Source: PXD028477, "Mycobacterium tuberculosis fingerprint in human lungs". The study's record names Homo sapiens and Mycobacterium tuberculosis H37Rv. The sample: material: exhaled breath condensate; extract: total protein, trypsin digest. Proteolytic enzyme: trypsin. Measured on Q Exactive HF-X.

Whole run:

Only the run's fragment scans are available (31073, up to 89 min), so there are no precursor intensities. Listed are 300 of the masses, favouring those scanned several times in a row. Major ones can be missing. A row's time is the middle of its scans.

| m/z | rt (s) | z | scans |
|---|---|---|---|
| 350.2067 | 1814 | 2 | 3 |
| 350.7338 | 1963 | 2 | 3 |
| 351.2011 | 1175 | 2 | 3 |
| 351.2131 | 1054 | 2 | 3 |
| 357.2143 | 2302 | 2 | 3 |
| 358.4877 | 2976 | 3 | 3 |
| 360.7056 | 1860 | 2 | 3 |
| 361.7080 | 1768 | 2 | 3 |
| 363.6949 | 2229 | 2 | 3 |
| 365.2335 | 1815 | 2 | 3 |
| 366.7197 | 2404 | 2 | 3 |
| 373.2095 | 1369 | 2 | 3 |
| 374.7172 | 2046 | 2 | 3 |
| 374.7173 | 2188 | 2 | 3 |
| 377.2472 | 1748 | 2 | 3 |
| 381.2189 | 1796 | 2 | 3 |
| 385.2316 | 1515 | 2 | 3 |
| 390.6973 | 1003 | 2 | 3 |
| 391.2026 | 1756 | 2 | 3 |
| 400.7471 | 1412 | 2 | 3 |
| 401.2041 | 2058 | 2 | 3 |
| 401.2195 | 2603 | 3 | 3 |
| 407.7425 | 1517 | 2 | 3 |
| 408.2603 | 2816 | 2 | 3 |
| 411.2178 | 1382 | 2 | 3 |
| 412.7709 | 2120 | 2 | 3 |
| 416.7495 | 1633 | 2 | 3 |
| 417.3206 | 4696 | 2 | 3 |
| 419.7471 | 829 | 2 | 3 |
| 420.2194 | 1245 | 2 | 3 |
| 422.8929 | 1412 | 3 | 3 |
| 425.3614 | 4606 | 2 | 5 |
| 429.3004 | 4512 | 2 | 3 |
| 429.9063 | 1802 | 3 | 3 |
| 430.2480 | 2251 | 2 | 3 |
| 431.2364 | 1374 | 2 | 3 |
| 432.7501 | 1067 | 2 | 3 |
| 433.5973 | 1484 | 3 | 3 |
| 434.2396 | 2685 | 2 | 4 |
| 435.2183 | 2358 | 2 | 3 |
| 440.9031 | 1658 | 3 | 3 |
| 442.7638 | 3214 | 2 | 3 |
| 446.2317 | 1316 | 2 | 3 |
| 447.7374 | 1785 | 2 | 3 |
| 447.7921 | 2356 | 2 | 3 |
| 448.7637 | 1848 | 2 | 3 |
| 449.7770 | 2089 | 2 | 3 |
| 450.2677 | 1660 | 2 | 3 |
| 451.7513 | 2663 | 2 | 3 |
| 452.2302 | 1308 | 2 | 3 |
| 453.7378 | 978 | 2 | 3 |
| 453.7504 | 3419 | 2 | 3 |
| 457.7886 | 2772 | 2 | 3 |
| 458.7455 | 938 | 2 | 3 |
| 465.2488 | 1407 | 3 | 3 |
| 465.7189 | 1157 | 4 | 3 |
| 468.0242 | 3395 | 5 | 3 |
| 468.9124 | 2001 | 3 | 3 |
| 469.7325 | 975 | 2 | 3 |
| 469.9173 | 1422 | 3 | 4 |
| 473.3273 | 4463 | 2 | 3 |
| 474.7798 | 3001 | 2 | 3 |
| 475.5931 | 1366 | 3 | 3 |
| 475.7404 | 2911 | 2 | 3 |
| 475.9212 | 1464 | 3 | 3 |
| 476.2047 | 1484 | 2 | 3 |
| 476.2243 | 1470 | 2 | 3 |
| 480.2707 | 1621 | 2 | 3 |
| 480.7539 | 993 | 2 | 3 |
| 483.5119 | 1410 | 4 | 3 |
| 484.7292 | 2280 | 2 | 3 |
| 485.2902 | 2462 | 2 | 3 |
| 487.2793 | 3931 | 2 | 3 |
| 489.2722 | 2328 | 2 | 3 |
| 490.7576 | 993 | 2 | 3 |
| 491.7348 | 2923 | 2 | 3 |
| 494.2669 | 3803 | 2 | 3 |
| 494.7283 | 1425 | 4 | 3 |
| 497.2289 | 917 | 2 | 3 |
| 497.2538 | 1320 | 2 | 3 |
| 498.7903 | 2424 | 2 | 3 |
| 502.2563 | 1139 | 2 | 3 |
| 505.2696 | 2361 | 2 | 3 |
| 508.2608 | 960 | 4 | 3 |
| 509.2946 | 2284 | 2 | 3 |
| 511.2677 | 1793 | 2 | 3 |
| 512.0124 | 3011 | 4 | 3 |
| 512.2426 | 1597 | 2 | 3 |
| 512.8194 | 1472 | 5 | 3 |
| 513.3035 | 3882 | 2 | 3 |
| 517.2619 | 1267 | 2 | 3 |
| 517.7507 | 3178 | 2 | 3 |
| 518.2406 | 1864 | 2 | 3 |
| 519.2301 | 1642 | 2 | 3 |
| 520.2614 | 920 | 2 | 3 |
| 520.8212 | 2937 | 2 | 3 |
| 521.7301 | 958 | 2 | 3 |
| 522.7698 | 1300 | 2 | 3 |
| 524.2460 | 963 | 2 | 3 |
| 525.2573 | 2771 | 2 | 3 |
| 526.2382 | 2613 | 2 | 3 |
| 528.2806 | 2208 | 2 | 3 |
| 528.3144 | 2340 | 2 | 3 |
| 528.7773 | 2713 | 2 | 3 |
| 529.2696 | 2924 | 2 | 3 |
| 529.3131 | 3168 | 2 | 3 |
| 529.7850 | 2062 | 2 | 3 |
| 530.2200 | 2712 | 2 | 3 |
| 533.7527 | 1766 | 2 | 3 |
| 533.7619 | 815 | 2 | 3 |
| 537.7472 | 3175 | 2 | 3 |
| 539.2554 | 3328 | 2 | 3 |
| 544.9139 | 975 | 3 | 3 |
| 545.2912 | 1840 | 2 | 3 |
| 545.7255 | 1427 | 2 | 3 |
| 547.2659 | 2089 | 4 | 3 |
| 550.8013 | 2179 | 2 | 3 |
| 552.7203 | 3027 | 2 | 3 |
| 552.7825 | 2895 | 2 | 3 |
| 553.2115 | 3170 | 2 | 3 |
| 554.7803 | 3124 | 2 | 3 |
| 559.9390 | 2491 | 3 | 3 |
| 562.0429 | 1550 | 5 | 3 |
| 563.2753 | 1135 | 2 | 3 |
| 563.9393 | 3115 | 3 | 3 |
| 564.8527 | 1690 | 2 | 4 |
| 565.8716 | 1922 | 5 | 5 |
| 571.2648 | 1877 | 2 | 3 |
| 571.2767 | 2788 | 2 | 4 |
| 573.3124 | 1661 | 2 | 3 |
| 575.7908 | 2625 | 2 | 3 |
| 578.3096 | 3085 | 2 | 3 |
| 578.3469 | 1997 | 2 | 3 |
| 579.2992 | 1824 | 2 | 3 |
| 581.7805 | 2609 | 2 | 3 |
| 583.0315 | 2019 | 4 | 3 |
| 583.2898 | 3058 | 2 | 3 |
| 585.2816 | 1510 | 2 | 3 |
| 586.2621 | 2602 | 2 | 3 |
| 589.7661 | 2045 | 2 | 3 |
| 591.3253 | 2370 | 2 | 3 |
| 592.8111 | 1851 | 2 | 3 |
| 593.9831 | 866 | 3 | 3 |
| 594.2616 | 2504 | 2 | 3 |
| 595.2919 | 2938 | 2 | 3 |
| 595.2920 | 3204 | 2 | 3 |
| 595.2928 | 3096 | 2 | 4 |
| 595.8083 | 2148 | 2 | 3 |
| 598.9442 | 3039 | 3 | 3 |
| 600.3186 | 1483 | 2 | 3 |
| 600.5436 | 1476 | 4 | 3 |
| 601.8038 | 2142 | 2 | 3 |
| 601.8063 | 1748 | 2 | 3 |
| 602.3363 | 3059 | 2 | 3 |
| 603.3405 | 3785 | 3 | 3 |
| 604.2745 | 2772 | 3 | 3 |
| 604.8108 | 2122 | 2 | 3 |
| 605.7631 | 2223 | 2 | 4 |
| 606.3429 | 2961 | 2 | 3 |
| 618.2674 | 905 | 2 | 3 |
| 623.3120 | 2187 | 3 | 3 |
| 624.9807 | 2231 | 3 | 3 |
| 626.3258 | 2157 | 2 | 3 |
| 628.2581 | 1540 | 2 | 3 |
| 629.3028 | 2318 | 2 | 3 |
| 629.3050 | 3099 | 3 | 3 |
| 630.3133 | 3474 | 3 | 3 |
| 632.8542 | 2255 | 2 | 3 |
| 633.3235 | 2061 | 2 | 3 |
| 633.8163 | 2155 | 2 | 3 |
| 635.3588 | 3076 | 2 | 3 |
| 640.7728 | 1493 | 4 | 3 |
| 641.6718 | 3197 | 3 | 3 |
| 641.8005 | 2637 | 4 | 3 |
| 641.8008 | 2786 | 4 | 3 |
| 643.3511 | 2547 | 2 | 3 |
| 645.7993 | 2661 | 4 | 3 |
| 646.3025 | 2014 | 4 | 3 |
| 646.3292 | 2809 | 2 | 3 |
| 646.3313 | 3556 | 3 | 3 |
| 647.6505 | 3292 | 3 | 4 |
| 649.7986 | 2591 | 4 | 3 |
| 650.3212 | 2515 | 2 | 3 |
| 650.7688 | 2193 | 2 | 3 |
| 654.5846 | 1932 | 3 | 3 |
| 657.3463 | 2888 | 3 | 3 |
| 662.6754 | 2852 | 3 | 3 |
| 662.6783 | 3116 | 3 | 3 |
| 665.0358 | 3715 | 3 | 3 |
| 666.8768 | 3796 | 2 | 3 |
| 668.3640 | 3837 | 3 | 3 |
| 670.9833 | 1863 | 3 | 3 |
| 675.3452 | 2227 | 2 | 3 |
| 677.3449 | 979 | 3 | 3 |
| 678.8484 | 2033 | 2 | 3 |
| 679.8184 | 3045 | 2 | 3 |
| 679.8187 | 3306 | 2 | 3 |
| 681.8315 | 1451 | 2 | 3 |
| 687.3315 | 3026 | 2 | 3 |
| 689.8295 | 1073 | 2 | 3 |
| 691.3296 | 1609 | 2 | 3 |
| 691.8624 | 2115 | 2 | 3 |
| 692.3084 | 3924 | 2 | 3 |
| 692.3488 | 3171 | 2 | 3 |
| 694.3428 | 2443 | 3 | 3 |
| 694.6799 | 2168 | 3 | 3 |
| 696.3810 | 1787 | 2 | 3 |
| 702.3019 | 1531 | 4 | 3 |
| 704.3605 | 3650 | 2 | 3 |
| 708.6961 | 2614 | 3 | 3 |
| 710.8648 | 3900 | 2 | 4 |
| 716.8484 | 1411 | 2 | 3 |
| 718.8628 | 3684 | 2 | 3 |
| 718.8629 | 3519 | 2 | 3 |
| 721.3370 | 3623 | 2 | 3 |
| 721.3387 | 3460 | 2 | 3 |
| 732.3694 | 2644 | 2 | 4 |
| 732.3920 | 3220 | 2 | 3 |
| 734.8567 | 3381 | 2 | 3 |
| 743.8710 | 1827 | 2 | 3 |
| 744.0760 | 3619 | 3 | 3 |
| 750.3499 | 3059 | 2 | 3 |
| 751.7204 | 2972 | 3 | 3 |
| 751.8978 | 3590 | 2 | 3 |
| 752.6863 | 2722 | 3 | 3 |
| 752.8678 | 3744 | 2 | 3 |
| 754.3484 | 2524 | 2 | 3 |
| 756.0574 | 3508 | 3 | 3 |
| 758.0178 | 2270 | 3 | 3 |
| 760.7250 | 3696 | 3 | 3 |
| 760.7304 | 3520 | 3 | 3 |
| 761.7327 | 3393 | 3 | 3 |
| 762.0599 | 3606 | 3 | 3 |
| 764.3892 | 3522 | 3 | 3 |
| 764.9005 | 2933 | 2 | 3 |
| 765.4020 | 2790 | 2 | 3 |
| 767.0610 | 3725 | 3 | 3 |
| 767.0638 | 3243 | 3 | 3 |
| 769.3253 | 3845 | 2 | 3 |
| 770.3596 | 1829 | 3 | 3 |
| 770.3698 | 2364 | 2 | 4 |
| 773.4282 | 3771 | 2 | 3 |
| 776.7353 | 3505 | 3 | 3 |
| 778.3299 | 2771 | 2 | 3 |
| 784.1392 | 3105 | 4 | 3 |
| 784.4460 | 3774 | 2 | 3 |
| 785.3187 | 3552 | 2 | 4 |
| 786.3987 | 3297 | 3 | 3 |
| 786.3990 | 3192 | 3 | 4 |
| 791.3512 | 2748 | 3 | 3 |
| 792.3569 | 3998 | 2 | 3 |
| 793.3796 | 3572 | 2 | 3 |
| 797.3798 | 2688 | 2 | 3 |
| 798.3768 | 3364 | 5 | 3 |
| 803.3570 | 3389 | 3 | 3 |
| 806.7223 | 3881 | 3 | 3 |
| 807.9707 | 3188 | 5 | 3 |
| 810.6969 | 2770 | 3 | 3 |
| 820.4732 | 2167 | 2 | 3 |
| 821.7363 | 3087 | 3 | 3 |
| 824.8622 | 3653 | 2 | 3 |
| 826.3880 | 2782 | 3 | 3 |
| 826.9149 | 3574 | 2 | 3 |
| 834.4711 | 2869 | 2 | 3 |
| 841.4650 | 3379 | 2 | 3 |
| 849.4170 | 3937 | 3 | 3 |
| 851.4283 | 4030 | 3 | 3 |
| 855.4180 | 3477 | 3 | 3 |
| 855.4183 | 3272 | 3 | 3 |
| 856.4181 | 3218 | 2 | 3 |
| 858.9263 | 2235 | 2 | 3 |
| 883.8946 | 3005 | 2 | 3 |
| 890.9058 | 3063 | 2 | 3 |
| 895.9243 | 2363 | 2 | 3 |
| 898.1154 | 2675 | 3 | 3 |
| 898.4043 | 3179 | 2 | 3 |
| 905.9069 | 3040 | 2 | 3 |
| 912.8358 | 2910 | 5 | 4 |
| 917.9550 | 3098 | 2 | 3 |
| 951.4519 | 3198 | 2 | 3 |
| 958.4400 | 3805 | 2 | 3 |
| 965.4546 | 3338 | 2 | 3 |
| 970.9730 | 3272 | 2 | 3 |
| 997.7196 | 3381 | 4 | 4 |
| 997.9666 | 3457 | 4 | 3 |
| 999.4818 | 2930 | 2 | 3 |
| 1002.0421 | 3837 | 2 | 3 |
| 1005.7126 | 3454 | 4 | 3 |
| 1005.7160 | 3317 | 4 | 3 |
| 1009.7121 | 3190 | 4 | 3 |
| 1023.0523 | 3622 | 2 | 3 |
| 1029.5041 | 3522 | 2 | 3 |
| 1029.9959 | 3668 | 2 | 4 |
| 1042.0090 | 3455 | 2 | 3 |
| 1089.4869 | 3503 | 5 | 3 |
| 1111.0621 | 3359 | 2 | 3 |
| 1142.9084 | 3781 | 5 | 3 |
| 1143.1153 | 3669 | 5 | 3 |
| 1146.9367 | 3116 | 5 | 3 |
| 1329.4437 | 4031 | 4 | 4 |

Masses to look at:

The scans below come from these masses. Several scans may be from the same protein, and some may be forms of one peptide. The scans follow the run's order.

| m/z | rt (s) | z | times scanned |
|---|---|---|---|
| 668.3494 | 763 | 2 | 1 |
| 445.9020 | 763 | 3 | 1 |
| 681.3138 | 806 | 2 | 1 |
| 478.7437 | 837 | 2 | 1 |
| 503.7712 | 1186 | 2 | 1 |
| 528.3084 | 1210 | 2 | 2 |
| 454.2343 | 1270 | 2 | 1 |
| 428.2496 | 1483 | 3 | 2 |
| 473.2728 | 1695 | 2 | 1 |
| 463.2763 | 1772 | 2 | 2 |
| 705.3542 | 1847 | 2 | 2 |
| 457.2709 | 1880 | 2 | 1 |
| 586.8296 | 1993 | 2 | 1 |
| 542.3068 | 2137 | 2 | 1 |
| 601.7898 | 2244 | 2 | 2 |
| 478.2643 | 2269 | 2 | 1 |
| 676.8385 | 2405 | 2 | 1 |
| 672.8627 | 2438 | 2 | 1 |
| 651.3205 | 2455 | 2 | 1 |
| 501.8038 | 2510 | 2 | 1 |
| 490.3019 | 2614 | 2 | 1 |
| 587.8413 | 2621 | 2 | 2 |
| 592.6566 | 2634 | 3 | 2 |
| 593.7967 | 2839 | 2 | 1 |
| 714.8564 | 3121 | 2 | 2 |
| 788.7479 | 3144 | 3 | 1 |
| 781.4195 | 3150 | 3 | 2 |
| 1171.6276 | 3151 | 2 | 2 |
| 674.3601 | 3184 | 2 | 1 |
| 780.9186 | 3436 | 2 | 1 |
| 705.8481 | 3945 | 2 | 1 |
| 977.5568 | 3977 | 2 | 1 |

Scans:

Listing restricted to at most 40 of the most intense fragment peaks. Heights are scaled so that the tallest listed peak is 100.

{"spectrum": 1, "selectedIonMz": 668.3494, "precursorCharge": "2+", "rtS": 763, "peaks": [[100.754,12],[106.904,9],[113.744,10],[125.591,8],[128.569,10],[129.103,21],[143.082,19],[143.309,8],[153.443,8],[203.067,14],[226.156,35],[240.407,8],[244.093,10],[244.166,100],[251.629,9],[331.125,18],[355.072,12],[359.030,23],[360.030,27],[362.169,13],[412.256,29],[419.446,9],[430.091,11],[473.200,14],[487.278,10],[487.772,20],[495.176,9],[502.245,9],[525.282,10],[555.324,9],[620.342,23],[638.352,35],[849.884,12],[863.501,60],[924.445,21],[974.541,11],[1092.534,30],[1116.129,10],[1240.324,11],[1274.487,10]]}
Possible identities:
  AASDQPKPEPAPK - 90%
From: Probable fatty acyl-CoA transferase Rv3272 (Rv3272, P96877, Mycobacterium tuberculosis)
Labelled peaks: {"244.166": "y2", "863.501": "y8", "638.352": "y6", "226.156": "y2-H2O", "1092.534": "b11", "412.256": "y4", "620.342": "y6-H2O", "129.103": "y1-H2O", "924.445": "b9", "487.772": "y9-NH3²⁺", "143.082": "b2", "331.125": "internal-SDQ", "203.067": "internal-SD", "473.200": "b5", "974.541": "y9-NH3", "487.278": "y9-H2O²⁺", "244.093": "internal-DQ", "502.245": "b10-H2O²⁺"}

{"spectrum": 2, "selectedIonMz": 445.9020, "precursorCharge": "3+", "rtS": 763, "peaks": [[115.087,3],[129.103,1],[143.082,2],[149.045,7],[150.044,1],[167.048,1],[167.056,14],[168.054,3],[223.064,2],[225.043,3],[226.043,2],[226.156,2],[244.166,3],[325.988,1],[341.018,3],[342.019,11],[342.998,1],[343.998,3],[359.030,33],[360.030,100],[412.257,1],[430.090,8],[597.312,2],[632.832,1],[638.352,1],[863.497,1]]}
Same neutral mass as scan 1, at another charge and at about the same time. Recurring here: that scan's b2, y2, y4, y6 and y8.
Possible identities:
  AASDQPKPEPAPK - 90%
From: Probable fatty acyl-CoA transferase Rv3272 (Rv3272, P96877, Mycobacterium tuberculosis)
Labelled peaks: {"244.166": "y2", "115.087": "a2", "226.156": "y2-H2O", "597.312": "y11²⁺", "143.082": "b2", "129.103": "y1-H2O", "863.497": "y8", "412.257": "y4", "638.352": "y6", "632.832": "y12²⁺"}

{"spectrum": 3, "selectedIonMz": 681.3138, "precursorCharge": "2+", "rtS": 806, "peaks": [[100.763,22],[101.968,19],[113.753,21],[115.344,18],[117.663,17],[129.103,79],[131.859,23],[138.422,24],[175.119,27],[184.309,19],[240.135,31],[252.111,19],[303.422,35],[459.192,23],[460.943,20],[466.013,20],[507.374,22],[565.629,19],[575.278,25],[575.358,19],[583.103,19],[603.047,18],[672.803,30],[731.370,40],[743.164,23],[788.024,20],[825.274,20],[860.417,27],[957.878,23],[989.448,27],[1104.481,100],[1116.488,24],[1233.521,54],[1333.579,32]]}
Possible identities:
  KEDEEGVAEAER - 99%
From: ESX-1 secretion-associated protein EspE (espE, P9WJD3, Mycobacterium tuberculosis)
Labelled peaks: {"1104.481": "y10", "1233.521": "y11", "731.370": "y7", "240.135": "b2-H2O", "672.803": "precursor-NH3²⁺", "175.119": "y1", "860.417": "y8", "989.448": "y9", "575.278": "y5"}

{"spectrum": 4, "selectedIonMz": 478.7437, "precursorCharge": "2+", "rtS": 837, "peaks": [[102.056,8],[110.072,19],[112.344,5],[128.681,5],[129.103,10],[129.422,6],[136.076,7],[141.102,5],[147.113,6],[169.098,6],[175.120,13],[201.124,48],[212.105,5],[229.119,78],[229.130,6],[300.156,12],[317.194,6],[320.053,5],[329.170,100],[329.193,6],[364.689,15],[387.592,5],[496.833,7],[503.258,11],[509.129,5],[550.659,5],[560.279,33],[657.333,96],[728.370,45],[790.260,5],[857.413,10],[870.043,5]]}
Possible identities:
  VEAPGGEAAR - 99%
From: Probable fatty acyl-CoA transferase Rv3272 (Rv3272, P96877, Mycobacterium tuberculosis)
Labelled peaks: {"329.170": "y7²⁺", "657.333": "y7", "229.119": "b2", "201.124": "a2", "728.370": "y8", "560.279": "y6", "364.689": "y8²⁺", "175.120": "y1", "300.156": "b3", "503.258": "y5", "857.413": "y9", "102.056": "E immonium", "229.130": "y2-NH3", "317.194": "y3", "169.098": "internal-AP", "212.105": "internal-PGG", "141.102": "internal-AP-CO"}

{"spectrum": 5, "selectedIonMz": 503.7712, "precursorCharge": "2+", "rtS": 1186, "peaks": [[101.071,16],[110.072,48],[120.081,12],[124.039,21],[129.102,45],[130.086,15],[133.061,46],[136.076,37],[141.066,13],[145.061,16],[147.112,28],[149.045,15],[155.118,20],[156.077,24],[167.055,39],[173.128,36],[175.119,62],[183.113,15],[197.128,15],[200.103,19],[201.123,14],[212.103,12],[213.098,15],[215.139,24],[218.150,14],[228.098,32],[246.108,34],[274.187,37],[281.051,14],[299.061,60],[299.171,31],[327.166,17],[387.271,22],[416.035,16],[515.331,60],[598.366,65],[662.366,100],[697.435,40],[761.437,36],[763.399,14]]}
Possible identities:
  SGTVM[Oxidation]QIVR - 99%
From: ESX-3 secretion system protein EccD3 (eccD3, P9WNQ3, Mycobacterium tuberculosis)
Labelled peaks: {"662.366": "y5", "598.366": "y5-CH4SO", "175.119": "y1", "515.331": "y4", "697.435": "y6-CH4SO", "274.187": "y2", "761.437": "y6", "246.108": "b3", "228.098": "b3-H2O", "387.271": "y3", "327.166": "b4-H2O", "101.071": "Q immonium", "145.061": "b2"}

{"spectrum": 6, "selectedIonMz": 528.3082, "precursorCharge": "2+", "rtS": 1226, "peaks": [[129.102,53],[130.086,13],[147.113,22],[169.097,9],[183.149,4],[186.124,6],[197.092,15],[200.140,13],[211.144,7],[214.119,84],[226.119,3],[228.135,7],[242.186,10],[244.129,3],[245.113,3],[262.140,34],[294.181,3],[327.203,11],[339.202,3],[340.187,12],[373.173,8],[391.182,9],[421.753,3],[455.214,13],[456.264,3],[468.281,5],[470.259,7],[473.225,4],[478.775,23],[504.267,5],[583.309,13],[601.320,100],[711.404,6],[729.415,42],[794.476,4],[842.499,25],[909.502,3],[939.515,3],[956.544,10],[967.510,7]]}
Possible identities:
  VNIKPLEDK - 99%
From: Co-chaperonin GroES (groES, P9WPE5, Mycobacterium tuberculosis)
Labelled peaks: {"601.320": "y5", "214.119": "b2", "129.102": "y1-H2O", "729.415": "y6", "262.140": "y2", "842.499": "y7", "478.775": "y8²⁺", "147.113": "y1", "197.092": "b2-NH3", "455.214": "internal-PLED", "200.140": "internal-NI-CO", "130.086": "y1-NH3", "583.309": "y5-H2O", "340.187": "internal-PLE", "327.203": "b3", "956.544": "y8", "242.186": "internal-IK", "391.182": "y3", "373.173": "y3-H2O", "211.144": "internal-PL", "228.135": "internal-NI", "470.259": "y8-NH3²⁺", "186.124": "a2", "711.404": "y6-H2O", "504.267": "y4", "468.281": "internal-KPLE", "794.476": "b7", "183.149": "internal-PL-CO", "939.515": "y8-NH3", "421.753": "y7²⁺", "244.129": "y2-H2O", "909.502": "b8", "245.113": "y2-NH3"}

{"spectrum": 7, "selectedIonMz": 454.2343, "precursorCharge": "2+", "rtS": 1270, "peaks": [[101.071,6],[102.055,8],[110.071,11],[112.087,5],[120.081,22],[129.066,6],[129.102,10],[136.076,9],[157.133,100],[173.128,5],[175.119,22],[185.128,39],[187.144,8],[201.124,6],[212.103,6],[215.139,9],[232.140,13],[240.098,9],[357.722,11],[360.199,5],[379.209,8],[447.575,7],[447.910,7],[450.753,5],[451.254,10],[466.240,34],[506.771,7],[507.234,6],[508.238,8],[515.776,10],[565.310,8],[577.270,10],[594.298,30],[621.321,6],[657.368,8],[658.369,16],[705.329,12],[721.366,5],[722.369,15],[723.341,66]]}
Possible identities:
  ALEQSFGR - 99%
From: Possible Mce-family lipoprotein LprK (Mce-family lipoprotein Mce1E) (lprK, O07417, Mycobacterium tuberculosis)
Labelled peaks: {"157.133": "a2", "723.341": "y6", "185.128": "b2", "466.240": "y4", "594.298": "y5", "175.119": "y1", "120.081": "F immonium", "232.140": "y2", "705.329": "y6-H2O", "577.270": "y5-NH3", "102.055": "E immonium", "379.209": "y3", "101.071": "Q immonium", "112.087": "R-NH3 immonium"}

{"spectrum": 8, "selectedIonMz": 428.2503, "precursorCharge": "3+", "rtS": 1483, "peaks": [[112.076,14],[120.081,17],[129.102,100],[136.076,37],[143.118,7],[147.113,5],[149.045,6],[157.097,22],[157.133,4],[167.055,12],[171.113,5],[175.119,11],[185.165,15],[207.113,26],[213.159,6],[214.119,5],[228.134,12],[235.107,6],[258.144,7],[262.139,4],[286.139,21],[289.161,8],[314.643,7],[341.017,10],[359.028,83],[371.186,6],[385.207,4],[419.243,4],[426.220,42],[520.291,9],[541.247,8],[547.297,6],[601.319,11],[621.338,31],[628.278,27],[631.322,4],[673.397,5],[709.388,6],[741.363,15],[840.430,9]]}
Possible identities:
  AK[Formyl]VNIKPLEDK - 25%
  [Formyl]-AKVNIKPLEDK - 10%
  anything else - 65%
The doubt is over which residue is modified.
From: Co-chaperonin GroES (groES, P9WPE5, Mycobacterium tuberculosis), if the peptide is right
Labelled peaks, assuming the first: {"129.102": "y1-H2O", "228.134": "b2", "601.319": "y5", "147.113": "y1", "262.139": "y2"}

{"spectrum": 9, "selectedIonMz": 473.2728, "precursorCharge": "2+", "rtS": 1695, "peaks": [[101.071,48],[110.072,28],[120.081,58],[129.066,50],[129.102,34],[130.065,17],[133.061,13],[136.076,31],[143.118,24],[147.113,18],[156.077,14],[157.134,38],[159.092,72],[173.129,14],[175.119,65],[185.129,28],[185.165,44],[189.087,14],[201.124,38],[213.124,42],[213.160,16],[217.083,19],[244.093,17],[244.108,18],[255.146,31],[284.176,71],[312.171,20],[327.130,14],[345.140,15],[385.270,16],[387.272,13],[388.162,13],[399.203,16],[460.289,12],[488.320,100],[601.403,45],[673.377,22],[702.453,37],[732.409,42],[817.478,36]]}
Possible identities:
  GADTITVIR - 99%
From: Probable fatty acyl-CoA transferase Rv3272 (Rv3272, P96877, Mycobacterium tuberculosis)
Labelled peaks: {"488.320": "y4", "175.119": "y1", "129.066": "b2", "101.071": "a2", "601.403": "y5", "702.453": "y6", "817.478": "y7", "244.093": "b3", "345.140": "b4", "327.130": "b4-H2O", "387.272": "y3"}

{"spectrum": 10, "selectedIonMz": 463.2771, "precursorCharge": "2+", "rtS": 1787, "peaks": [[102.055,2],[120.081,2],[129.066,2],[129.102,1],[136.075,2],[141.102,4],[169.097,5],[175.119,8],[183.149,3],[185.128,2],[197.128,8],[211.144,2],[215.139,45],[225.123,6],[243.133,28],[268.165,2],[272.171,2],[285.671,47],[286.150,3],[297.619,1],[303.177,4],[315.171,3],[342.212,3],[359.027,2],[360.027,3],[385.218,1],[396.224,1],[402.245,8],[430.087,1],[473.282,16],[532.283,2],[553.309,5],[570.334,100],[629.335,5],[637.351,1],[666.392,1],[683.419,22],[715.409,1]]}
Possible identities:
  EILPAVQR - 99%
From: ESX-3 secretion system protein EccD3 (eccD3, P9WNQ3, Mycobacterium tuberculosis)
Labelled peaks: {"570.334": "y5", "285.671": "y5²⁺", "215.139": "a2", "243.133": "b2", "683.419": "y6", "473.282": "y4", "175.119": "y1", "402.245": "y3", "225.123": "b2-H2O", "169.097": "internal-PA", "553.309": "y5-NH3", "303.177": "y2", "141.102": "internal-PA-CO", "342.212": "y6²⁺", "286.150": "y2-NH3", "183.149": "internal-LP-CO", "102.055": "a1", "211.144": "internal-LP", "268.165": "internal-PAV", "396.224": "internal-PAVQ", "666.392": "y6-NH3", "385.218": "y3-NH3"}

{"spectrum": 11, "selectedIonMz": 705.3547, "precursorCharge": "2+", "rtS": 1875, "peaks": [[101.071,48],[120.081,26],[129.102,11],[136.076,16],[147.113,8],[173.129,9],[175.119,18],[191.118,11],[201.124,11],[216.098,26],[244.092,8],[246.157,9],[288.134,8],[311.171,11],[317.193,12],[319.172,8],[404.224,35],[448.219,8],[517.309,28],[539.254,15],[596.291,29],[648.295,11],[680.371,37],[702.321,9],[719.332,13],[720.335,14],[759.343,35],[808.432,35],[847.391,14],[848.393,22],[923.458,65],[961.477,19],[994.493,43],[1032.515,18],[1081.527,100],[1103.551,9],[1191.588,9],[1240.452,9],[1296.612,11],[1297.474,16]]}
Possible identities:
  LSQSADQYLSAAR - 99%
From: Possible Mce-family lipoprotein LprK (Mce-family lipoprotein Mce1E) (lprK, O07417, Mycobacterium tuberculosis)
Labelled peaks: {"1081.527": "y10", "923.458": "y8", "101.071": "Q immonium", "994.493": "y9", "680.371": "y6", "404.224": "y4", "808.432": "y7", "596.291": "y11-H2O²⁺", "517.309": "y5", "216.098": "internal-SQ", "175.119": "y1", "136.076": "Y immonium", "317.193": "y3", "201.124": "b2", "1296.612": "y12", "311.171": "b3-H2O", "246.157": "y2", "173.129": "a2", "1191.588": "y11-H2O", "244.092": "internal-DQ"}

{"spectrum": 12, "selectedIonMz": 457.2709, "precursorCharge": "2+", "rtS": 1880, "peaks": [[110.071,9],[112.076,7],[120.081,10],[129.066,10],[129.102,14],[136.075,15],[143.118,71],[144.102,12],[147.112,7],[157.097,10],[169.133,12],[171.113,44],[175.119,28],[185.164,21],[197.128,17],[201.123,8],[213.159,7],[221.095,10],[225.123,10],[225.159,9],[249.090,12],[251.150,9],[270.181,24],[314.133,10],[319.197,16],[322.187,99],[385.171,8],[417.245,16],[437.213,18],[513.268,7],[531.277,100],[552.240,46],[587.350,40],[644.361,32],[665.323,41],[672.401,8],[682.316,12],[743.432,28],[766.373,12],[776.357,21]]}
Possible identities:
  GLVIPDTAK - 99%
From: Co-chaperonin GroES (groES, P9WPE5, Mycobacterium tuberculosis)
Labelled peaks: {"531.277": "y5", "143.118": "a2", "171.113": "b2", "644.361": "y6", "743.432": "y7", "270.181": "b3", "319.197": "y3", "129.102": "y1-H2O", "314.133": "internal-PDT", "385.171": "internal-PDTA", "201.123": "y2-NH3", "513.268": "y5-H2O", "147.112": "y1"}

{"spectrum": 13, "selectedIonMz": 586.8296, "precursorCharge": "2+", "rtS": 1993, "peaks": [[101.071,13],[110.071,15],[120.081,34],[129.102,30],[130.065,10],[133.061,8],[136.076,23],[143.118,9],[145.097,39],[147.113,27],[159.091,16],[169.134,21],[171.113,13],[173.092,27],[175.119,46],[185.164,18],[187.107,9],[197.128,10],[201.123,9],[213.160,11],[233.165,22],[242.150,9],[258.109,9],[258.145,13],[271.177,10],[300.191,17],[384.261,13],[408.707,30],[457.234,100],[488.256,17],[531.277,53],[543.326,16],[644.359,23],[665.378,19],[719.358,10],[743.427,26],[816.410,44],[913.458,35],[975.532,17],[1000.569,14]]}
Relative to scan 12, the neutral mass is about 259.12 Da heavier. Shared peaks include that scan's y1, y5, y6 and y7.
Possible identities:
  TASGLVIPDTAK - 90%
From: Co-chaperonin GroES (groES, P9WPE5, Mycobacterium tuberculosis)
Labelled peaks: {"531.277": "y5", "145.097": "a2", "129.102": "y1-H2O", "147.113": "y1", "173.092": "b2", "743.427": "y7", "644.359": "y6", "1000.569": "y10", "258.145": "internal-SGL", "201.123": "y2-NH3"}

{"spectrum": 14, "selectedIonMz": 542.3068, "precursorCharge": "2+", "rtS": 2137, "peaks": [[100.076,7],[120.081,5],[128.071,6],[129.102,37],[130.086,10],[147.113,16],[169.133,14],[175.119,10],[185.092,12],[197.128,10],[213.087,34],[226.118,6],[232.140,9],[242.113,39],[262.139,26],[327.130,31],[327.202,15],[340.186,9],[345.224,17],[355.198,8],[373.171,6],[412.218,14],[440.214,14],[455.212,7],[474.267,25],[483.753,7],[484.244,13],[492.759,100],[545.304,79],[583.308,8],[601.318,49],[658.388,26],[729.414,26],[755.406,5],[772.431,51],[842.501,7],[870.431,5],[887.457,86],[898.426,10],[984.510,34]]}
Relative to scan 6, this peptide measures about 28.00 Da heavier. Shared peaks include that scan's y1, y2, y5, y6 and y7. Shifted by that mass: that scan's b2 to 242.113, b3 to 355.198.
Possible identities:
  [Formyl]-VNIKPLEDK - 90%
From: Co-chaperonin GroES (groES, P9WPE5, Mycobacterium tuberculosis)
Labelled peaks: {"601.318": "y5", "242.113": "b2", "129.102": "y1-H2O", "729.414": "y6", "262.139": "y2", "147.113": "y1", "327.202": "a3", "130.086": "y1-NH3", "340.186": "internal-PLE", "355.198": "b3", "583.308": "y5-H2O", "100.076": "a1", "455.212": "internal-PLED", "842.501": "y7", "128.071": "b1", "373.171": "y3-H2O"}

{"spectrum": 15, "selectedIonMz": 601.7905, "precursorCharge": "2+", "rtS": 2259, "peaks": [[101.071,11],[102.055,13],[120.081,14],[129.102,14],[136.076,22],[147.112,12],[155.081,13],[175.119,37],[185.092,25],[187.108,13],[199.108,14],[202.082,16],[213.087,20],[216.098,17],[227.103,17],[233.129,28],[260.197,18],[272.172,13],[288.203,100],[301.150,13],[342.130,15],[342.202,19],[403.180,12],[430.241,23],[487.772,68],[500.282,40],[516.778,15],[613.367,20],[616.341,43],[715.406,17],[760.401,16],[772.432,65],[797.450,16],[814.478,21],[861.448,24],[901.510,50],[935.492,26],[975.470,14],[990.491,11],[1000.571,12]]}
Possible identities:
  DPETM[Oxidation]IPDIR - 99%
From: Possible Mce-family lipoprotein LprK (Mce-family lipoprotein Mce1E) (lprK, O07417, Mycobacterium tuberculosis)
Labelled peaks: {"288.203": "y2", "500.282": "y4", "175.119": "y1", "185.092": "a2", "861.448": "y7", "213.087": "b2", "613.367": "y5", "797.450": "y7-CH4SO", "760.401": "y6", "342.130": "b3", "102.055": "E immonium", "990.491": "y8"}
Looks chimeric with: LGPYGVSVPSAR, charge 2, m/z 601.83; its peaks: y4 430.241, y6 616.341, y7 715.406, y8 772.432, y9 935.492

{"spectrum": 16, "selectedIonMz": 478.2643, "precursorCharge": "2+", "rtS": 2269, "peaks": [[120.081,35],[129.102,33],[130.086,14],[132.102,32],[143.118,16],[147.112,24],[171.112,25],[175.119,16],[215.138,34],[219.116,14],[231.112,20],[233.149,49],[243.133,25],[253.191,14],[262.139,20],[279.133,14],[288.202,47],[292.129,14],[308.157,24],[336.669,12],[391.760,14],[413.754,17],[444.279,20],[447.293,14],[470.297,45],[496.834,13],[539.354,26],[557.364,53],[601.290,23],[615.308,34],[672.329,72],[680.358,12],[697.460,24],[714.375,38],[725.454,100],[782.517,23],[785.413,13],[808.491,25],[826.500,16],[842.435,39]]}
Possible identities:
  LGLGPDDLR - 99%
From: Probable fatty acyl-CoA transferase Rv3272 (Rv3272, P96877, Mycobacterium tuberculosis)
Labelled peaks: {"672.329": "y6", "288.202": "y2", "842.435": "y8", "615.308": "y5", "171.112": "b2", "308.157": "y5²⁺", "143.118": "a2", "175.119": "y1", "785.413": "y7", "336.669": "y6²⁺"}

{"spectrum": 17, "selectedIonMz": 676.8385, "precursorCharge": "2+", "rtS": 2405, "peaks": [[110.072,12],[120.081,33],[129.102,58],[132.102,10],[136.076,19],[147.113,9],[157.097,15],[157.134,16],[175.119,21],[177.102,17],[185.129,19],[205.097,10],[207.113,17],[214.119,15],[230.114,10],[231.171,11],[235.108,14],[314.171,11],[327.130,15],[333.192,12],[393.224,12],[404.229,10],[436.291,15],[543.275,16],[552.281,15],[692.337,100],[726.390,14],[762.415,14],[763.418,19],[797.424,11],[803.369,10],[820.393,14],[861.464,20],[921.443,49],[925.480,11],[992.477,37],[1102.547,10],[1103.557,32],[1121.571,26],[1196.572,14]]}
Possible identities:
  GVGFATQPSDAFR - 90%
From: Probable fatty acyl-CoA transferase Rv3272 (Rv3272, P96877, Mycobacterium tuberculosis)
Labelled peaks: {"692.337": "y6", "129.102": "a2", "921.443": "y8", "992.477": "y9", "120.081": "F immonium", "175.119": "y1", "177.102": "internal-GF-CO", "157.097": "b2", "214.119": "b3", "1196.572": "y11", "820.393": "y7", "393.224": "y3", "205.097": "internal-GF", "803.369": "y7-NH3", "230.114": "internal-TQ"}

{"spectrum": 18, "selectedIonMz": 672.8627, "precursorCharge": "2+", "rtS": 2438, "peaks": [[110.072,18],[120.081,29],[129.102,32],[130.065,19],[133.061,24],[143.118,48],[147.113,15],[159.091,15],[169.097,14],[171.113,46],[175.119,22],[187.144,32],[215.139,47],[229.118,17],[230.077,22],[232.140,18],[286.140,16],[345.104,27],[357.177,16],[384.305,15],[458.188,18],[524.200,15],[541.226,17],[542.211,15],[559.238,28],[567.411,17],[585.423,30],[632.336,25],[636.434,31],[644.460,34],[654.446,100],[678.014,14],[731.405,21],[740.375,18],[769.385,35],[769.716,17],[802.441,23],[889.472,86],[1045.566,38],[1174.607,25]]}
Possible identities:
  AVEGVSAVSELAGR - 99%
From: Putative diacyglycerol O-acyltransferase Rv2285 (Rv2285, P9WKB5, Mycobacterium tuberculosis)
Labelled peaks: {"889.472": "y9", "143.118": "a2", "171.113": "b2", "1045.566": "y11", "632.336": "y6", "1174.607": "y12", "802.441": "y8", "175.119": "y1", "731.405": "y7", "232.140": "y2", "286.140": "internal-VEG", "357.177": "b4"}

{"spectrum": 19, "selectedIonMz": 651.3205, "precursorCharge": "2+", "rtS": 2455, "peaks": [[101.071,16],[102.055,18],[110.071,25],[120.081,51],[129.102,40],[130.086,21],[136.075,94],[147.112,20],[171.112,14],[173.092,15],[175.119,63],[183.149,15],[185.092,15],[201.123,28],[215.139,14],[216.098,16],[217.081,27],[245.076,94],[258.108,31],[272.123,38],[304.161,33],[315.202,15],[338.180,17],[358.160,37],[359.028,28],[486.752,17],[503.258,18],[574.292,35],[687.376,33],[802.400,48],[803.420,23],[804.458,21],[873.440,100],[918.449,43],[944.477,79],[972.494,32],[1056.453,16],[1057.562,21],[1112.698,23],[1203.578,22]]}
Possible identities:
  DELAADLAQAER - 99%
From: Probable hydratase (hsaE, I6XHH5, Mycobacterium tuberculosis)
Labelled peaks: {"873.440": "y8", "245.076": "b2", "944.477": "y9", "175.119": "y1", "802.400": "y7", "358.160": "b3", "574.292": "y5", "304.161": "y2", "687.376": "y6", "258.108": "internal-AAD", "217.081": "a2", "1057.562": "y10", "503.258": "y4", "102.055": "E immonium", "101.071": "Q immonium"}

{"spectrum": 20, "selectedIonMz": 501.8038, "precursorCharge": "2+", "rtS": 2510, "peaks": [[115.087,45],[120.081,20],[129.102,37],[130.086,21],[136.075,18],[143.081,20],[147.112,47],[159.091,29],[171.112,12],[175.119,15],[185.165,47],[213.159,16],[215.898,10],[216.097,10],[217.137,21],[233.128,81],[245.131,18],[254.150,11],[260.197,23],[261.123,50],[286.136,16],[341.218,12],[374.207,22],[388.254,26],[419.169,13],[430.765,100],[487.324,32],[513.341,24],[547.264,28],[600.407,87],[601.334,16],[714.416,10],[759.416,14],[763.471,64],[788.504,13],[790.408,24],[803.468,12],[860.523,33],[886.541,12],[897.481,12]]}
Possible identities:
  AAPYLVGALK - 99%
From: Possible Mce-family lipoprotein LprK (Mce-family lipoprotein Mce1E) (lprK, O07417, Mycobacterium tuberculosis)
Labelled peaks: {"430.765": "y8²⁺", "600.407": "y6", "233.128": "internal-PY-CO", "763.471": "y7", "261.123": "internal-PY", "147.112": "y1", "185.165": "internal-LV-CO", "115.087": "a2", "129.102": "y1-H2O", "860.523": "y8", "487.324": "y5", "388.254": "y4", "260.197": "y2", "374.207": "internal-PYL", "130.086": "y1-NH3", "143.081": "b2", "136.075": "Y immonium", "213.159": "internal-LV", "601.334": "internal-PYLVGA", "341.218": "internal-LVGA"}

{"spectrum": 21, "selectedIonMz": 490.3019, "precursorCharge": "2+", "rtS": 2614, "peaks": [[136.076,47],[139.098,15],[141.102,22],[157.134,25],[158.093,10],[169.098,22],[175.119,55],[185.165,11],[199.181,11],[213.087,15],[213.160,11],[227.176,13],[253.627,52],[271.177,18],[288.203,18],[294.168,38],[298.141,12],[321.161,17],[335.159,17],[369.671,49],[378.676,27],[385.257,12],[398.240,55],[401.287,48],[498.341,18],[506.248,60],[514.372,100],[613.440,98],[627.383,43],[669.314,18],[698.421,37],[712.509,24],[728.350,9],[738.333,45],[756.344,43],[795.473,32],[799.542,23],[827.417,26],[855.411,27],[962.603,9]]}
Possible identities:
  ALPAELPLR - 99%
From: ESX-3 secretion system protein EccD3 (eccD3, P9WNQ3, Mycobacterium tuberculosis)
Labelled peaks: {"175.119": "y1", "398.240": "y7²⁺", "627.383": "y5", "698.421": "y6", "795.473": "y7", "157.134": "a2", "271.177": "y2-NH3", "288.203": "y2", "498.341": "y4", "385.257": "y3", "298.141": "internal-PAE", "158.093": "y1-NH3"}
Looks chimeric with: RHPDYSVVLLLR, charge 3, m/z 489.95; its peaks: b2 294.168, y3 401.287, b4 506.248, y4 514.372, y5 613.440, b5 669.314, y6 712.509, b6 756.344, y7 799.542, b7 855.411, y8 962.603

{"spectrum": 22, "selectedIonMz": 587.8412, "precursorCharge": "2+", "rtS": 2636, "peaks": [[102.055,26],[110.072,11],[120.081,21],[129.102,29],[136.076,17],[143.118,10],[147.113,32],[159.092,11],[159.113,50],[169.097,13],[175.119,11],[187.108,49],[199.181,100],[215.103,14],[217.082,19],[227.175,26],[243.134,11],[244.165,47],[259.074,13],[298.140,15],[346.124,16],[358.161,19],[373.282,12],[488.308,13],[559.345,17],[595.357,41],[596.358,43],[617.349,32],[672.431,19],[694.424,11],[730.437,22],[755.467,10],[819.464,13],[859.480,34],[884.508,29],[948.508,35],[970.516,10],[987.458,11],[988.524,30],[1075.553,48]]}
Possible identities:
  LIEM[Oxidation]LTTLPK - 99%
From: ESX-1 secretion-associated protein EspE (espE, P9WJD3, Mycobacterium tuberculosis)
Labelled peaks: {"199.181": "a2", "244.165": "y2", "948.508": "y8", "147.113": "y1", "129.102": "y1-H2O", "884.508": "y8-CH4SO", "227.175": "b2", "102.055": "E immonium", "672.431": "y6", "559.345": "y5", "819.464": "y7", "755.467": "y7-CH4SO"}
Looks chimeric with: VSEEIEDIIK, charge 2, m/z 587.82; its peaks: b2 187.108, y3 373.282, y4 488.308, y5 617.349, y6 730.437, y7 859.480, y8 988.524, y9 1075.553

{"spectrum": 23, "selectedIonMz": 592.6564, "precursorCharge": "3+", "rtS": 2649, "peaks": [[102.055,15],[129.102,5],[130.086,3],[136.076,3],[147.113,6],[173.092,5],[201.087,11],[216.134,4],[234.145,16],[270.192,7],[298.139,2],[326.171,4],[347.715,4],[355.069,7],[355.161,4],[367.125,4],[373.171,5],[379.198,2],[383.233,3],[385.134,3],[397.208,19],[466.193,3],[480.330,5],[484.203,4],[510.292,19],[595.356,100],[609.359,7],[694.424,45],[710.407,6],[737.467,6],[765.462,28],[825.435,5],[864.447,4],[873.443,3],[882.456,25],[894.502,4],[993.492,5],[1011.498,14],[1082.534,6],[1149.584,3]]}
Possible identities:
  RIPLDVAEGDTVIYSK - 99%
From: Co-chaperonin GroES (groES, P9WPE5, Mycobacterium tuberculosis)
Labelled peaks: {"595.356": "b5", "694.424": "b6", "765.462": "b7", "882.456": "y8", "510.292": "y4", "397.208": "y3", "234.145": "y2", "102.055": "E immonium", "1011.498": "y9", "201.087": "internal-AE", "270.192": "b2", "609.359": "y5", "147.113": "y1", "737.467": "a7", "1082.534": "y10", "710.407": "y6", "173.092": "internal-AE-CO", "129.102": "y1-H2O", "480.330": "b4", "825.435": "y7", "993.492": "y9-H2O", "373.171": "internal-GDTV", "864.447": "y8-H2O", "347.715": "b6²⁺", "326.171": "internal-PLD", "216.134": "y2-H2O", "894.502": "b8", "1149.584": "b11-H2O", "136.076": "Y immonium", "130.086": "y1-NH3", "383.233": "b7²⁺", "379.198": "y3-H2O"}

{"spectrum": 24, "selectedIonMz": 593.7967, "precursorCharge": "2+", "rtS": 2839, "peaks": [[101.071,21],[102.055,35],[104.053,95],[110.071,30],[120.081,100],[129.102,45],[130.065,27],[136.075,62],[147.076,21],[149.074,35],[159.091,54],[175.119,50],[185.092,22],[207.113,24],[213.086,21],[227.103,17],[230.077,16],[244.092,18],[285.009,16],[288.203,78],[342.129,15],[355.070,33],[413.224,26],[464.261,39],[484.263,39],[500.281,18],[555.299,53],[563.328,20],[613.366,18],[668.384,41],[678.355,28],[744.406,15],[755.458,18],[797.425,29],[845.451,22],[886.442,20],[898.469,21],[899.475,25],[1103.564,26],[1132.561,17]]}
Compared with scan 15, this peptide measures about 15.99 Da lighter. Shared peaks include scan 15's b2, b3, y1, y2, y4 and y5. Moved by the same mass: that scan's y6 to 744.406, y7 to 845.451.
Possible identities:
  DPETMIPDIR - 90%
From: Possible Mce-family lipoprotein LprK (Mce-family lipoprotein Mce1E) (lprK, O07417, Mycobacterium tuberculosis)
Labelled peaks: {"104.053": "M immonium", "288.203": "y2", "175.119": "y1", "102.055": "E immonium", "845.451": "y7", "185.092": "a2", "213.086": "b2", "500.281": "y4", "613.366": "y5", "744.406": "y6", "342.129": "b3"}
Looks chimeric with: MQDNWGFTELAAHTR, charge 3, m/z 592.94; its peaks: y3 413.224, y4 484.263, y5 555.299, y6 668.384, y7 797.425, y8 898.469

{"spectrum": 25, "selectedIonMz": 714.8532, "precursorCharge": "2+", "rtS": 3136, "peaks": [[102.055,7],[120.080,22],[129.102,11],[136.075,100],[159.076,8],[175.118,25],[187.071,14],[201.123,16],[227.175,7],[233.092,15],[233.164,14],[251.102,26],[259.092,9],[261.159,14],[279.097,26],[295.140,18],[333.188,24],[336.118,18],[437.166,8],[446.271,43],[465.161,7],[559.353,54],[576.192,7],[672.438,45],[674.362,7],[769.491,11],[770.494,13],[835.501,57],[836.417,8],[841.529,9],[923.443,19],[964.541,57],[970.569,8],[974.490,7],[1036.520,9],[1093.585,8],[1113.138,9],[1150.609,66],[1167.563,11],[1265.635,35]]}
Possible identities:
  YN[Deamidated]GEEYLILSAR - 99%
From: Co-chaperonin GroES (groES, P9WPE5, Mycobacterium tuberculosis)
Labelled peaks: {"136.075": "Y immonium", "1150.609": "y10", "964.541": "y8", "835.501": "y7", "559.353": "y5", "672.438": "y6", "446.271": "y4", "1265.635": "y11", "251.102": "a2", "279.097": "b2", "175.118": "y1", "333.188": "y3", "336.118": "b3", "201.123": "internal-LS", "187.071": "internal-GE", "259.092": "internal-EE", "437.166": "a4", "1093.585": "y9", "159.076": "internal-SA", "227.175": "internal-LI", "465.161": "b4", "102.055": "E immonium", "576.192": "b5-H2O"}

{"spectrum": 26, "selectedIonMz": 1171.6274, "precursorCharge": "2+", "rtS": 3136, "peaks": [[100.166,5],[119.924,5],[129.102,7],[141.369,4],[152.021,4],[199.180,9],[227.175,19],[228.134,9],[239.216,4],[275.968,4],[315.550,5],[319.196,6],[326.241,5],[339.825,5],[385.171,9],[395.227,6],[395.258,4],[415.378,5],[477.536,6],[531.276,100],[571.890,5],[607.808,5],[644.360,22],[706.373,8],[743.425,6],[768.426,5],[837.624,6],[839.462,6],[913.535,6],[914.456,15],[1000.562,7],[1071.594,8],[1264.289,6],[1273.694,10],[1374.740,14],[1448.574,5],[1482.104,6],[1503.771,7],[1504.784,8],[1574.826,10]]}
Against scan 13, the neutral mass is about 1169.60 Da heavier. Shared peaks include that scan's y5, y6, y7 and y10.
Possible identities:
  ILVQANEAETTTASGLVIPDTAK - 99%
From: Co-chaperonin GroES (groES, P9WPE5, Mycobacterium tuberculosis)
Labelled peaks: {"531.276": "y5", "644.360": "y6", "227.175": "b2", "1374.740": "y14", "1273.694": "y13", "1574.826": "y16", "199.180": "a2", "228.134": "internal-VQ", "385.171": "internal-PDTA", "1071.594": "y11", "1504.784": "y15+i", "1503.771": "y15", "1000.562": "y10", "129.102": "y1-H2O", "743.425": "y7", "319.196": "y3", "913.535": "y9", "839.462": "b8", "768.426": "b7", "326.241": "b3"}

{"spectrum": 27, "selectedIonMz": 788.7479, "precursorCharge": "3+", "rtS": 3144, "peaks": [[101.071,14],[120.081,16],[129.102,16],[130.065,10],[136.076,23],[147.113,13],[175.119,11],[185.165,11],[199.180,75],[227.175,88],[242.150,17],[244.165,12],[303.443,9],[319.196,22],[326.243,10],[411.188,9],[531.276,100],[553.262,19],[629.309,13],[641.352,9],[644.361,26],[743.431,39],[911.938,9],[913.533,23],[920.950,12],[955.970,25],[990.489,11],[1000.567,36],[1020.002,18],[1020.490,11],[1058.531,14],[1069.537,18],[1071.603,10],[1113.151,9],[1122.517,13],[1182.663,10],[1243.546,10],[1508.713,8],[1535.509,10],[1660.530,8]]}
Relative to scan 26, the neutral mass is about 21.98 Da heavier. Shared peaks include that scan's b3, y3, y5, y6, y7, y9, y10 and y11.
Possible identities:
  ILVQANEAETTTASGLVIPDTAK + a sodium ion in place of a proton (+21.982 Da) (site open) - 90%
From: Co-chaperonin GroES (groES, P9WPE5, Mycobacterium tuberculosis)
Labelled peaks: {"531.276": "y5", "227.175": "b2", "199.180": "a2", "743.431": "y7", "1000.567": "y10", "644.361": "y6", "955.970": "y19²⁺", "913.533": "y9", "319.196": "y3", "1069.537": "y21²⁺", "1020.002": "y20²⁺", "129.102": "y1-H2O", "101.071": "Q immonium", "147.113": "y1", "990.489": "b9", "326.243": "b3", "1071.603": "y11", "911.938": "y18-NH3²⁺", "1508.713": "b15"}

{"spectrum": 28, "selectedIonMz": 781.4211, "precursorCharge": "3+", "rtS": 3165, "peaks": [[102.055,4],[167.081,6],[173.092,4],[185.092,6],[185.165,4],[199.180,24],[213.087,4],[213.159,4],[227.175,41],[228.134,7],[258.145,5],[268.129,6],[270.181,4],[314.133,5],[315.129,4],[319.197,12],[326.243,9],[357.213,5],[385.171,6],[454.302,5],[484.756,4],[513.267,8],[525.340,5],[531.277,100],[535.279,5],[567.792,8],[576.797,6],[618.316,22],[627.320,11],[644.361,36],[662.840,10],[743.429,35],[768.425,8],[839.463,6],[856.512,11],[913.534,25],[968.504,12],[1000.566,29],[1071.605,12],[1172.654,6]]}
The same neutral mass as scan 26, in a different charge state and at about the same time. Shared peaks include that scan's b8, y3, y5, y6, y7, y9, y10 and y11.
Possible identities:
  ILVQANEAETTTASGLVIPDTAK - 99%
From: Co-chaperonin GroES (groES, P9WPE5, Mycobacterium tuberculosis)
Labelled peaks: {"531.277": "y5", "227.175": "b2", "644.361": "y6", "743.429": "y7", "1000.566": "y10", "913.534": "y9", "199.180": "a2", "1071.605": "y11", "319.197": "y3", "968.504": "b9", "856.512": "y8", "326.243": "b3", "513.267": "y5-H2O", "768.425": "b7", "228.134": "internal-VQ", "385.171": "internal-PDTA", "1172.654": "y12", "185.092": "internal-PD-CO", "839.463": "b8", "454.302": "b4", "357.213": "internal-SGLV", "525.340": "b5", "314.133": "internal-PDT", "258.145": "internal-SGL", "270.181": "internal-GLV", "213.087": "internal-PD", "185.165": "internal-LV-CO", "213.159": "internal-LV", "173.092": "internal-TA", "102.055": "E immonium", "315.129": "internal-ANE"}

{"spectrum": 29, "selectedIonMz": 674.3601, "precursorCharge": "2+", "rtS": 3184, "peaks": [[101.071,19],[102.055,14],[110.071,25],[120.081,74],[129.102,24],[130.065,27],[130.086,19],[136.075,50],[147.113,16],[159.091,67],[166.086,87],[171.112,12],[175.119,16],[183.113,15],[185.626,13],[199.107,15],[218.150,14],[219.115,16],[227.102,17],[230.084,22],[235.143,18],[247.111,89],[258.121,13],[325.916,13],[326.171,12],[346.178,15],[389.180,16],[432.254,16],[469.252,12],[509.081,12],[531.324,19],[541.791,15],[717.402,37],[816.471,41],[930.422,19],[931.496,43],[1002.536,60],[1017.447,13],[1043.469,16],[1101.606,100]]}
Possible identities:
  VM[Oxidation]VADVWVGSIR - 99%
From: Possible Mce-family lipoprotein LprK (Mce-family lipoprotein Mce1E) (lprK, O07417, Mycobacterium tuberculosis)
Labelled peaks: {"1101.606": "y10", "247.111": "b2", "159.091": "W immonium", "1002.536": "y9", "931.496": "y8", "816.471": "y7", "717.402": "y6", "531.324": "y5", "432.254": "y4", "175.119": "y1", "219.115": "a2", "346.178": "b3", "183.113": "b2-CH4SO", "171.112": "internal-VA"}

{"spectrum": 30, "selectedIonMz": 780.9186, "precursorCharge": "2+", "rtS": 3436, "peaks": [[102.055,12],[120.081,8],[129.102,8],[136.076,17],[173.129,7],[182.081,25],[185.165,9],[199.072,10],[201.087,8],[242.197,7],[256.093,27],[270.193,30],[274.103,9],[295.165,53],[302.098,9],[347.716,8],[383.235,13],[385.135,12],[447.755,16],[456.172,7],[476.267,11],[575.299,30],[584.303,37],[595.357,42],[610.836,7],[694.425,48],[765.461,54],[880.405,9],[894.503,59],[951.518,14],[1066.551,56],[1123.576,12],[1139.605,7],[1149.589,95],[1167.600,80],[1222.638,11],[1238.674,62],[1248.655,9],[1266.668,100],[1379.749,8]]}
Against scan 23, the neutral mass is about 215.12 Da lighter. Recurring here: scan 23's b2, b5, b6, b7, b7²⁺ and b8. Shifted by that mass: scan 23's y3 to 182.081 (y1 here), y4 to 295.165 (y2 here).
Possible identities:
  RIPLDVAEGDTVIY - 99%
From: Co-chaperonin GroES (groES, P9WPE5, Mycobacterium tuberculosis)
Labelled peaks: {"1266.668": "b12", "1149.589": "b11-H2O", "1167.600": "b11", "1238.674": "a12", "894.503": "b8", "1066.551": "b10", "765.461": "b7", "295.165": "y2", "694.425": "b6", "595.357": "b5", "584.303": "b11²⁺", "270.193": "b2", "575.299": "b11-H2O²⁺", "256.093": "internal-GDT-H2O", "182.081": "y1", "136.076": "Y immonium", "447.755": "b8²⁺", "951.518": "b9", "383.235": "b7²⁺", "102.055": "E immonium", "476.267": "b9²⁺", "1248.655": "b12-H2O", "302.098": "internal-EGD", "274.103": "internal-GDT", "201.087": "internal-AE", "1379.749": "b13", "242.197": "a2", "1139.605": "a11"}

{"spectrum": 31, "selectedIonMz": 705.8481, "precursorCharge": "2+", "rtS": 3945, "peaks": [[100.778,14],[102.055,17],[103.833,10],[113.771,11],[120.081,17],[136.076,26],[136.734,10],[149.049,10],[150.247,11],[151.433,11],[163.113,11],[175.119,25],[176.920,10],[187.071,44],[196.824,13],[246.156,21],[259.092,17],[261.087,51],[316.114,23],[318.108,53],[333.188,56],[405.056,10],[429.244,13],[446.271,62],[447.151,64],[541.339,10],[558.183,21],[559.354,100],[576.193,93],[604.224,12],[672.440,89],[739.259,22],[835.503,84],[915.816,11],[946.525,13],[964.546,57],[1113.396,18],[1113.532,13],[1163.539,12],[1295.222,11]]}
Compared with scan 25, the neutral mass is about 18.01 Da lighter. The peaks in common include scan 25's y1, y3, y4, y5, y6, y7 and y8. Shifted by that mass: that scan's b2 to 261.087, b3 to 318.108, b4 to 447.151.
Possible identities:
  YN[Ammonia-loss]GEEYLILSAR - 75%
  anything else - 25%
From: Co-chaperonin GroES (groES, P9WPE5, Mycobacterium tuberculosis), if the peptide is right
Labelled peaks: {"559.354": "y5", "576.193": "b5", "672.440": "y6", "835.503": "y7", "447.151": "b4", "446.271": "y4", "964.546": "y8", "333.188": "y3", "318.108": "b3", "261.087": "b2", "187.071": "internal-GE", "136.076": "Y immonium", "175.119": "y1", "316.114": "internal-GEE", "739.259": "b6", "246.156": "y2", "558.183": "b5-H2O", "259.092": "internal-EE", "102.055": "E immonium", "429.244": "y4-NH3"}

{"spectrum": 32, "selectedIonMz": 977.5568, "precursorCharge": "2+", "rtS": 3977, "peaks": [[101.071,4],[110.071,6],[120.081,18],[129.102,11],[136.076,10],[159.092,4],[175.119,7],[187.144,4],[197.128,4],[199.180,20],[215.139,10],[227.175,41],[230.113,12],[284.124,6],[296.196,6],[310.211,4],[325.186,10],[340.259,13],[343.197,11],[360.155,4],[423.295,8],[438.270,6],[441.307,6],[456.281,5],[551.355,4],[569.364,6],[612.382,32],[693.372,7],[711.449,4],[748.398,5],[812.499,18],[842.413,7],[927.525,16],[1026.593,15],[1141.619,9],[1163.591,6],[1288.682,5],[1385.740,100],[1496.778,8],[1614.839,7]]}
Possible identities:
  LILTQPFDVDTVPQLVR - 99%
From: Possible Mce-family lipoprotein LprK (Mce-family lipoprotein Mce1E) (lprK, O07417, Mycobacterium tuberculosis)
Labelled peaks: {"1385.740": "y12", "227.175": "b2", "612.382": "y5", "199.180": "a2", "812.499": "y7", "120.081": "F immonium", "927.525": "y8", "1026.593": "y9", "340.259": "b3", "230.113": "internal-TQ", "343.197": "internal-LTQ", "215.139": "internal-LT", "325.186": "internal-VPQ", "1141.619": "y10", "423.295": "b4-H2O", "1496.778": "y13-NH3", "175.119": "y1", "1614.839": "y14", "693.372": "y12²⁺", "438.270": "internal-VPQL", "441.307": "b4", "569.364": "b5", "748.398": "y13-H2O²⁺", "1288.682": "y11", "456.281": "internal-ILTQ", "101.071": "Q immonium", "711.449": "y6", "187.144": "internal-LT-CO", "360.155": "internal-PFD", "551.355": "b5-H2O", "197.128": "internal-VP"}

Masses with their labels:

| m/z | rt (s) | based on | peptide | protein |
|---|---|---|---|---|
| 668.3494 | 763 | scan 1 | AASDQPKPEPAPK | Rv3272 |
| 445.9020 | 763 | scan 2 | AASDQPKPEPAPK | Rv3272 |
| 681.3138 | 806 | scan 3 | KEDEEGVAEAER | espE |
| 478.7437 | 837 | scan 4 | VEAPGGEAAR | Rv3272 |
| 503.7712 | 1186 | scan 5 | SGTVM[Oxidation]QIVR | eccD3 |
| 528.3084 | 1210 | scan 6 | VNIKPLEDK | groES |
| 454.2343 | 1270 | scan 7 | ALEQSFGR | lprK |
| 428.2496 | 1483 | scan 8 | AK[Formyl]VNIKPLEDK (only a guess) | groES, if the peptide is right |
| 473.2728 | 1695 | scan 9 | GADTITVIR | Rv3272 |
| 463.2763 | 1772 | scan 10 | EILPAVQR | eccD3 |
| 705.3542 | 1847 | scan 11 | LSQSADQYLSAAR | lprK |
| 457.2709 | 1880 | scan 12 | GLVIPDTAK | groES |
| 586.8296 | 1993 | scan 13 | TASGLVIPDTAK | groES |
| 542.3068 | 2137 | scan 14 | [Formyl]-VNIKPLEDK | groES |
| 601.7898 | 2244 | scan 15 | DPETM[Oxidation]IPDIR | lprK |
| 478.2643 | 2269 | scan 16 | LGLGPDDLR | Rv3272 |
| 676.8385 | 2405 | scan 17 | GVGFATQPSDAFR | Rv3272 |
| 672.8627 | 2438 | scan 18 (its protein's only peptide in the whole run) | AVEGVSAVSELAGR | Rv2285 (rests on one peptide) |
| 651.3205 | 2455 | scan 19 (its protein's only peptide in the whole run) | DELAADLAQAER | hsaE (rests on one peptide) |
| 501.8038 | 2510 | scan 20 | AAPYLVGALK | lprK |
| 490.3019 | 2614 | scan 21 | ALPAELPLR | eccD3 |
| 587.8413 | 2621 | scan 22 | LIEM[Oxidation]LTTLPK | espE |
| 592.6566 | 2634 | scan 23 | RIPLDVAEGDTVIYSK | groES |
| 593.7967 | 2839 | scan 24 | DPETMIPDIR | lprK |
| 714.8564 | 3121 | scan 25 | YN[Deamidated]GEEYLILSAR | groES |
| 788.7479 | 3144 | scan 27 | ILVQANEAETTTASGLVIPDTAK + a sodium ion in place of a proton (+21.982 Da) (site open) | groES |
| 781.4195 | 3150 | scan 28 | ILVQANEAETTTASGLVIPDTAK | groES |
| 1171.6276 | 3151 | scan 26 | ILVQANEAETTTASGLVIPDTAK | groES |
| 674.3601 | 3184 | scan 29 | VM[Oxidation]VADVWVGSIR | lprK |
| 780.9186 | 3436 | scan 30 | RIPLDVAEGDTVIY | groES |
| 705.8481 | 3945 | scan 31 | YN[Ammonia-loss]GEEYLILSAR (uncertain) | groES, if the peptide is right |
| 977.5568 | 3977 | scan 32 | LILTQPFDVDTVPQLVR | lprK |

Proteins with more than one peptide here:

- Scans 1, 2, 4, 9, 16 and 17: 5 peptides of Probable fatty acyl-CoA transferase Rv3272 (Rv3272, P96877, Mycobacterium tuberculosis). These scans cover residues 41-50, 111-119, 225-237, 243-255 and 356-364 of its 394 residues.
- Scans 3 and 22: 2 peptides of ESX-1 secretion-associated protein EspE (espE, P9WJD3, Mycobacterium tuberculosis). These scans cover residues 171-180 and 372-383 of its 402 residues.
- Scans 5, 10 and 21: 3 peptides of ESX-3 secretion system protein EccD3 (eccD3, P9WNQ3, Mycobacterium tuberculosis). These scans cover residues 2-10 and 23-39 of its 472 residues.
- Scans 6, 12, 13, 14, 23, 25, 26, 27, 28 and 30: 7 peptides of Co-chaperonin GroES (groES, P9WPE5, Mycobacterium tuberculosis). These scans cover residues 4-35, 58-73 and 81-92 of its 100 residues. Scans 8 and 31 may belong here too.
- Scans 7, 11, 15, 20, 24, 29 and 32: 6 peptides of Possible Mce-family lipoprotein LprK (Mce-family lipoprotein Mce1E) (lprK, O07417, Mycobacterium tuberculosis). These scans cover residues 70-81, 261-273, 293-319 and 352-369 of its 390 residues.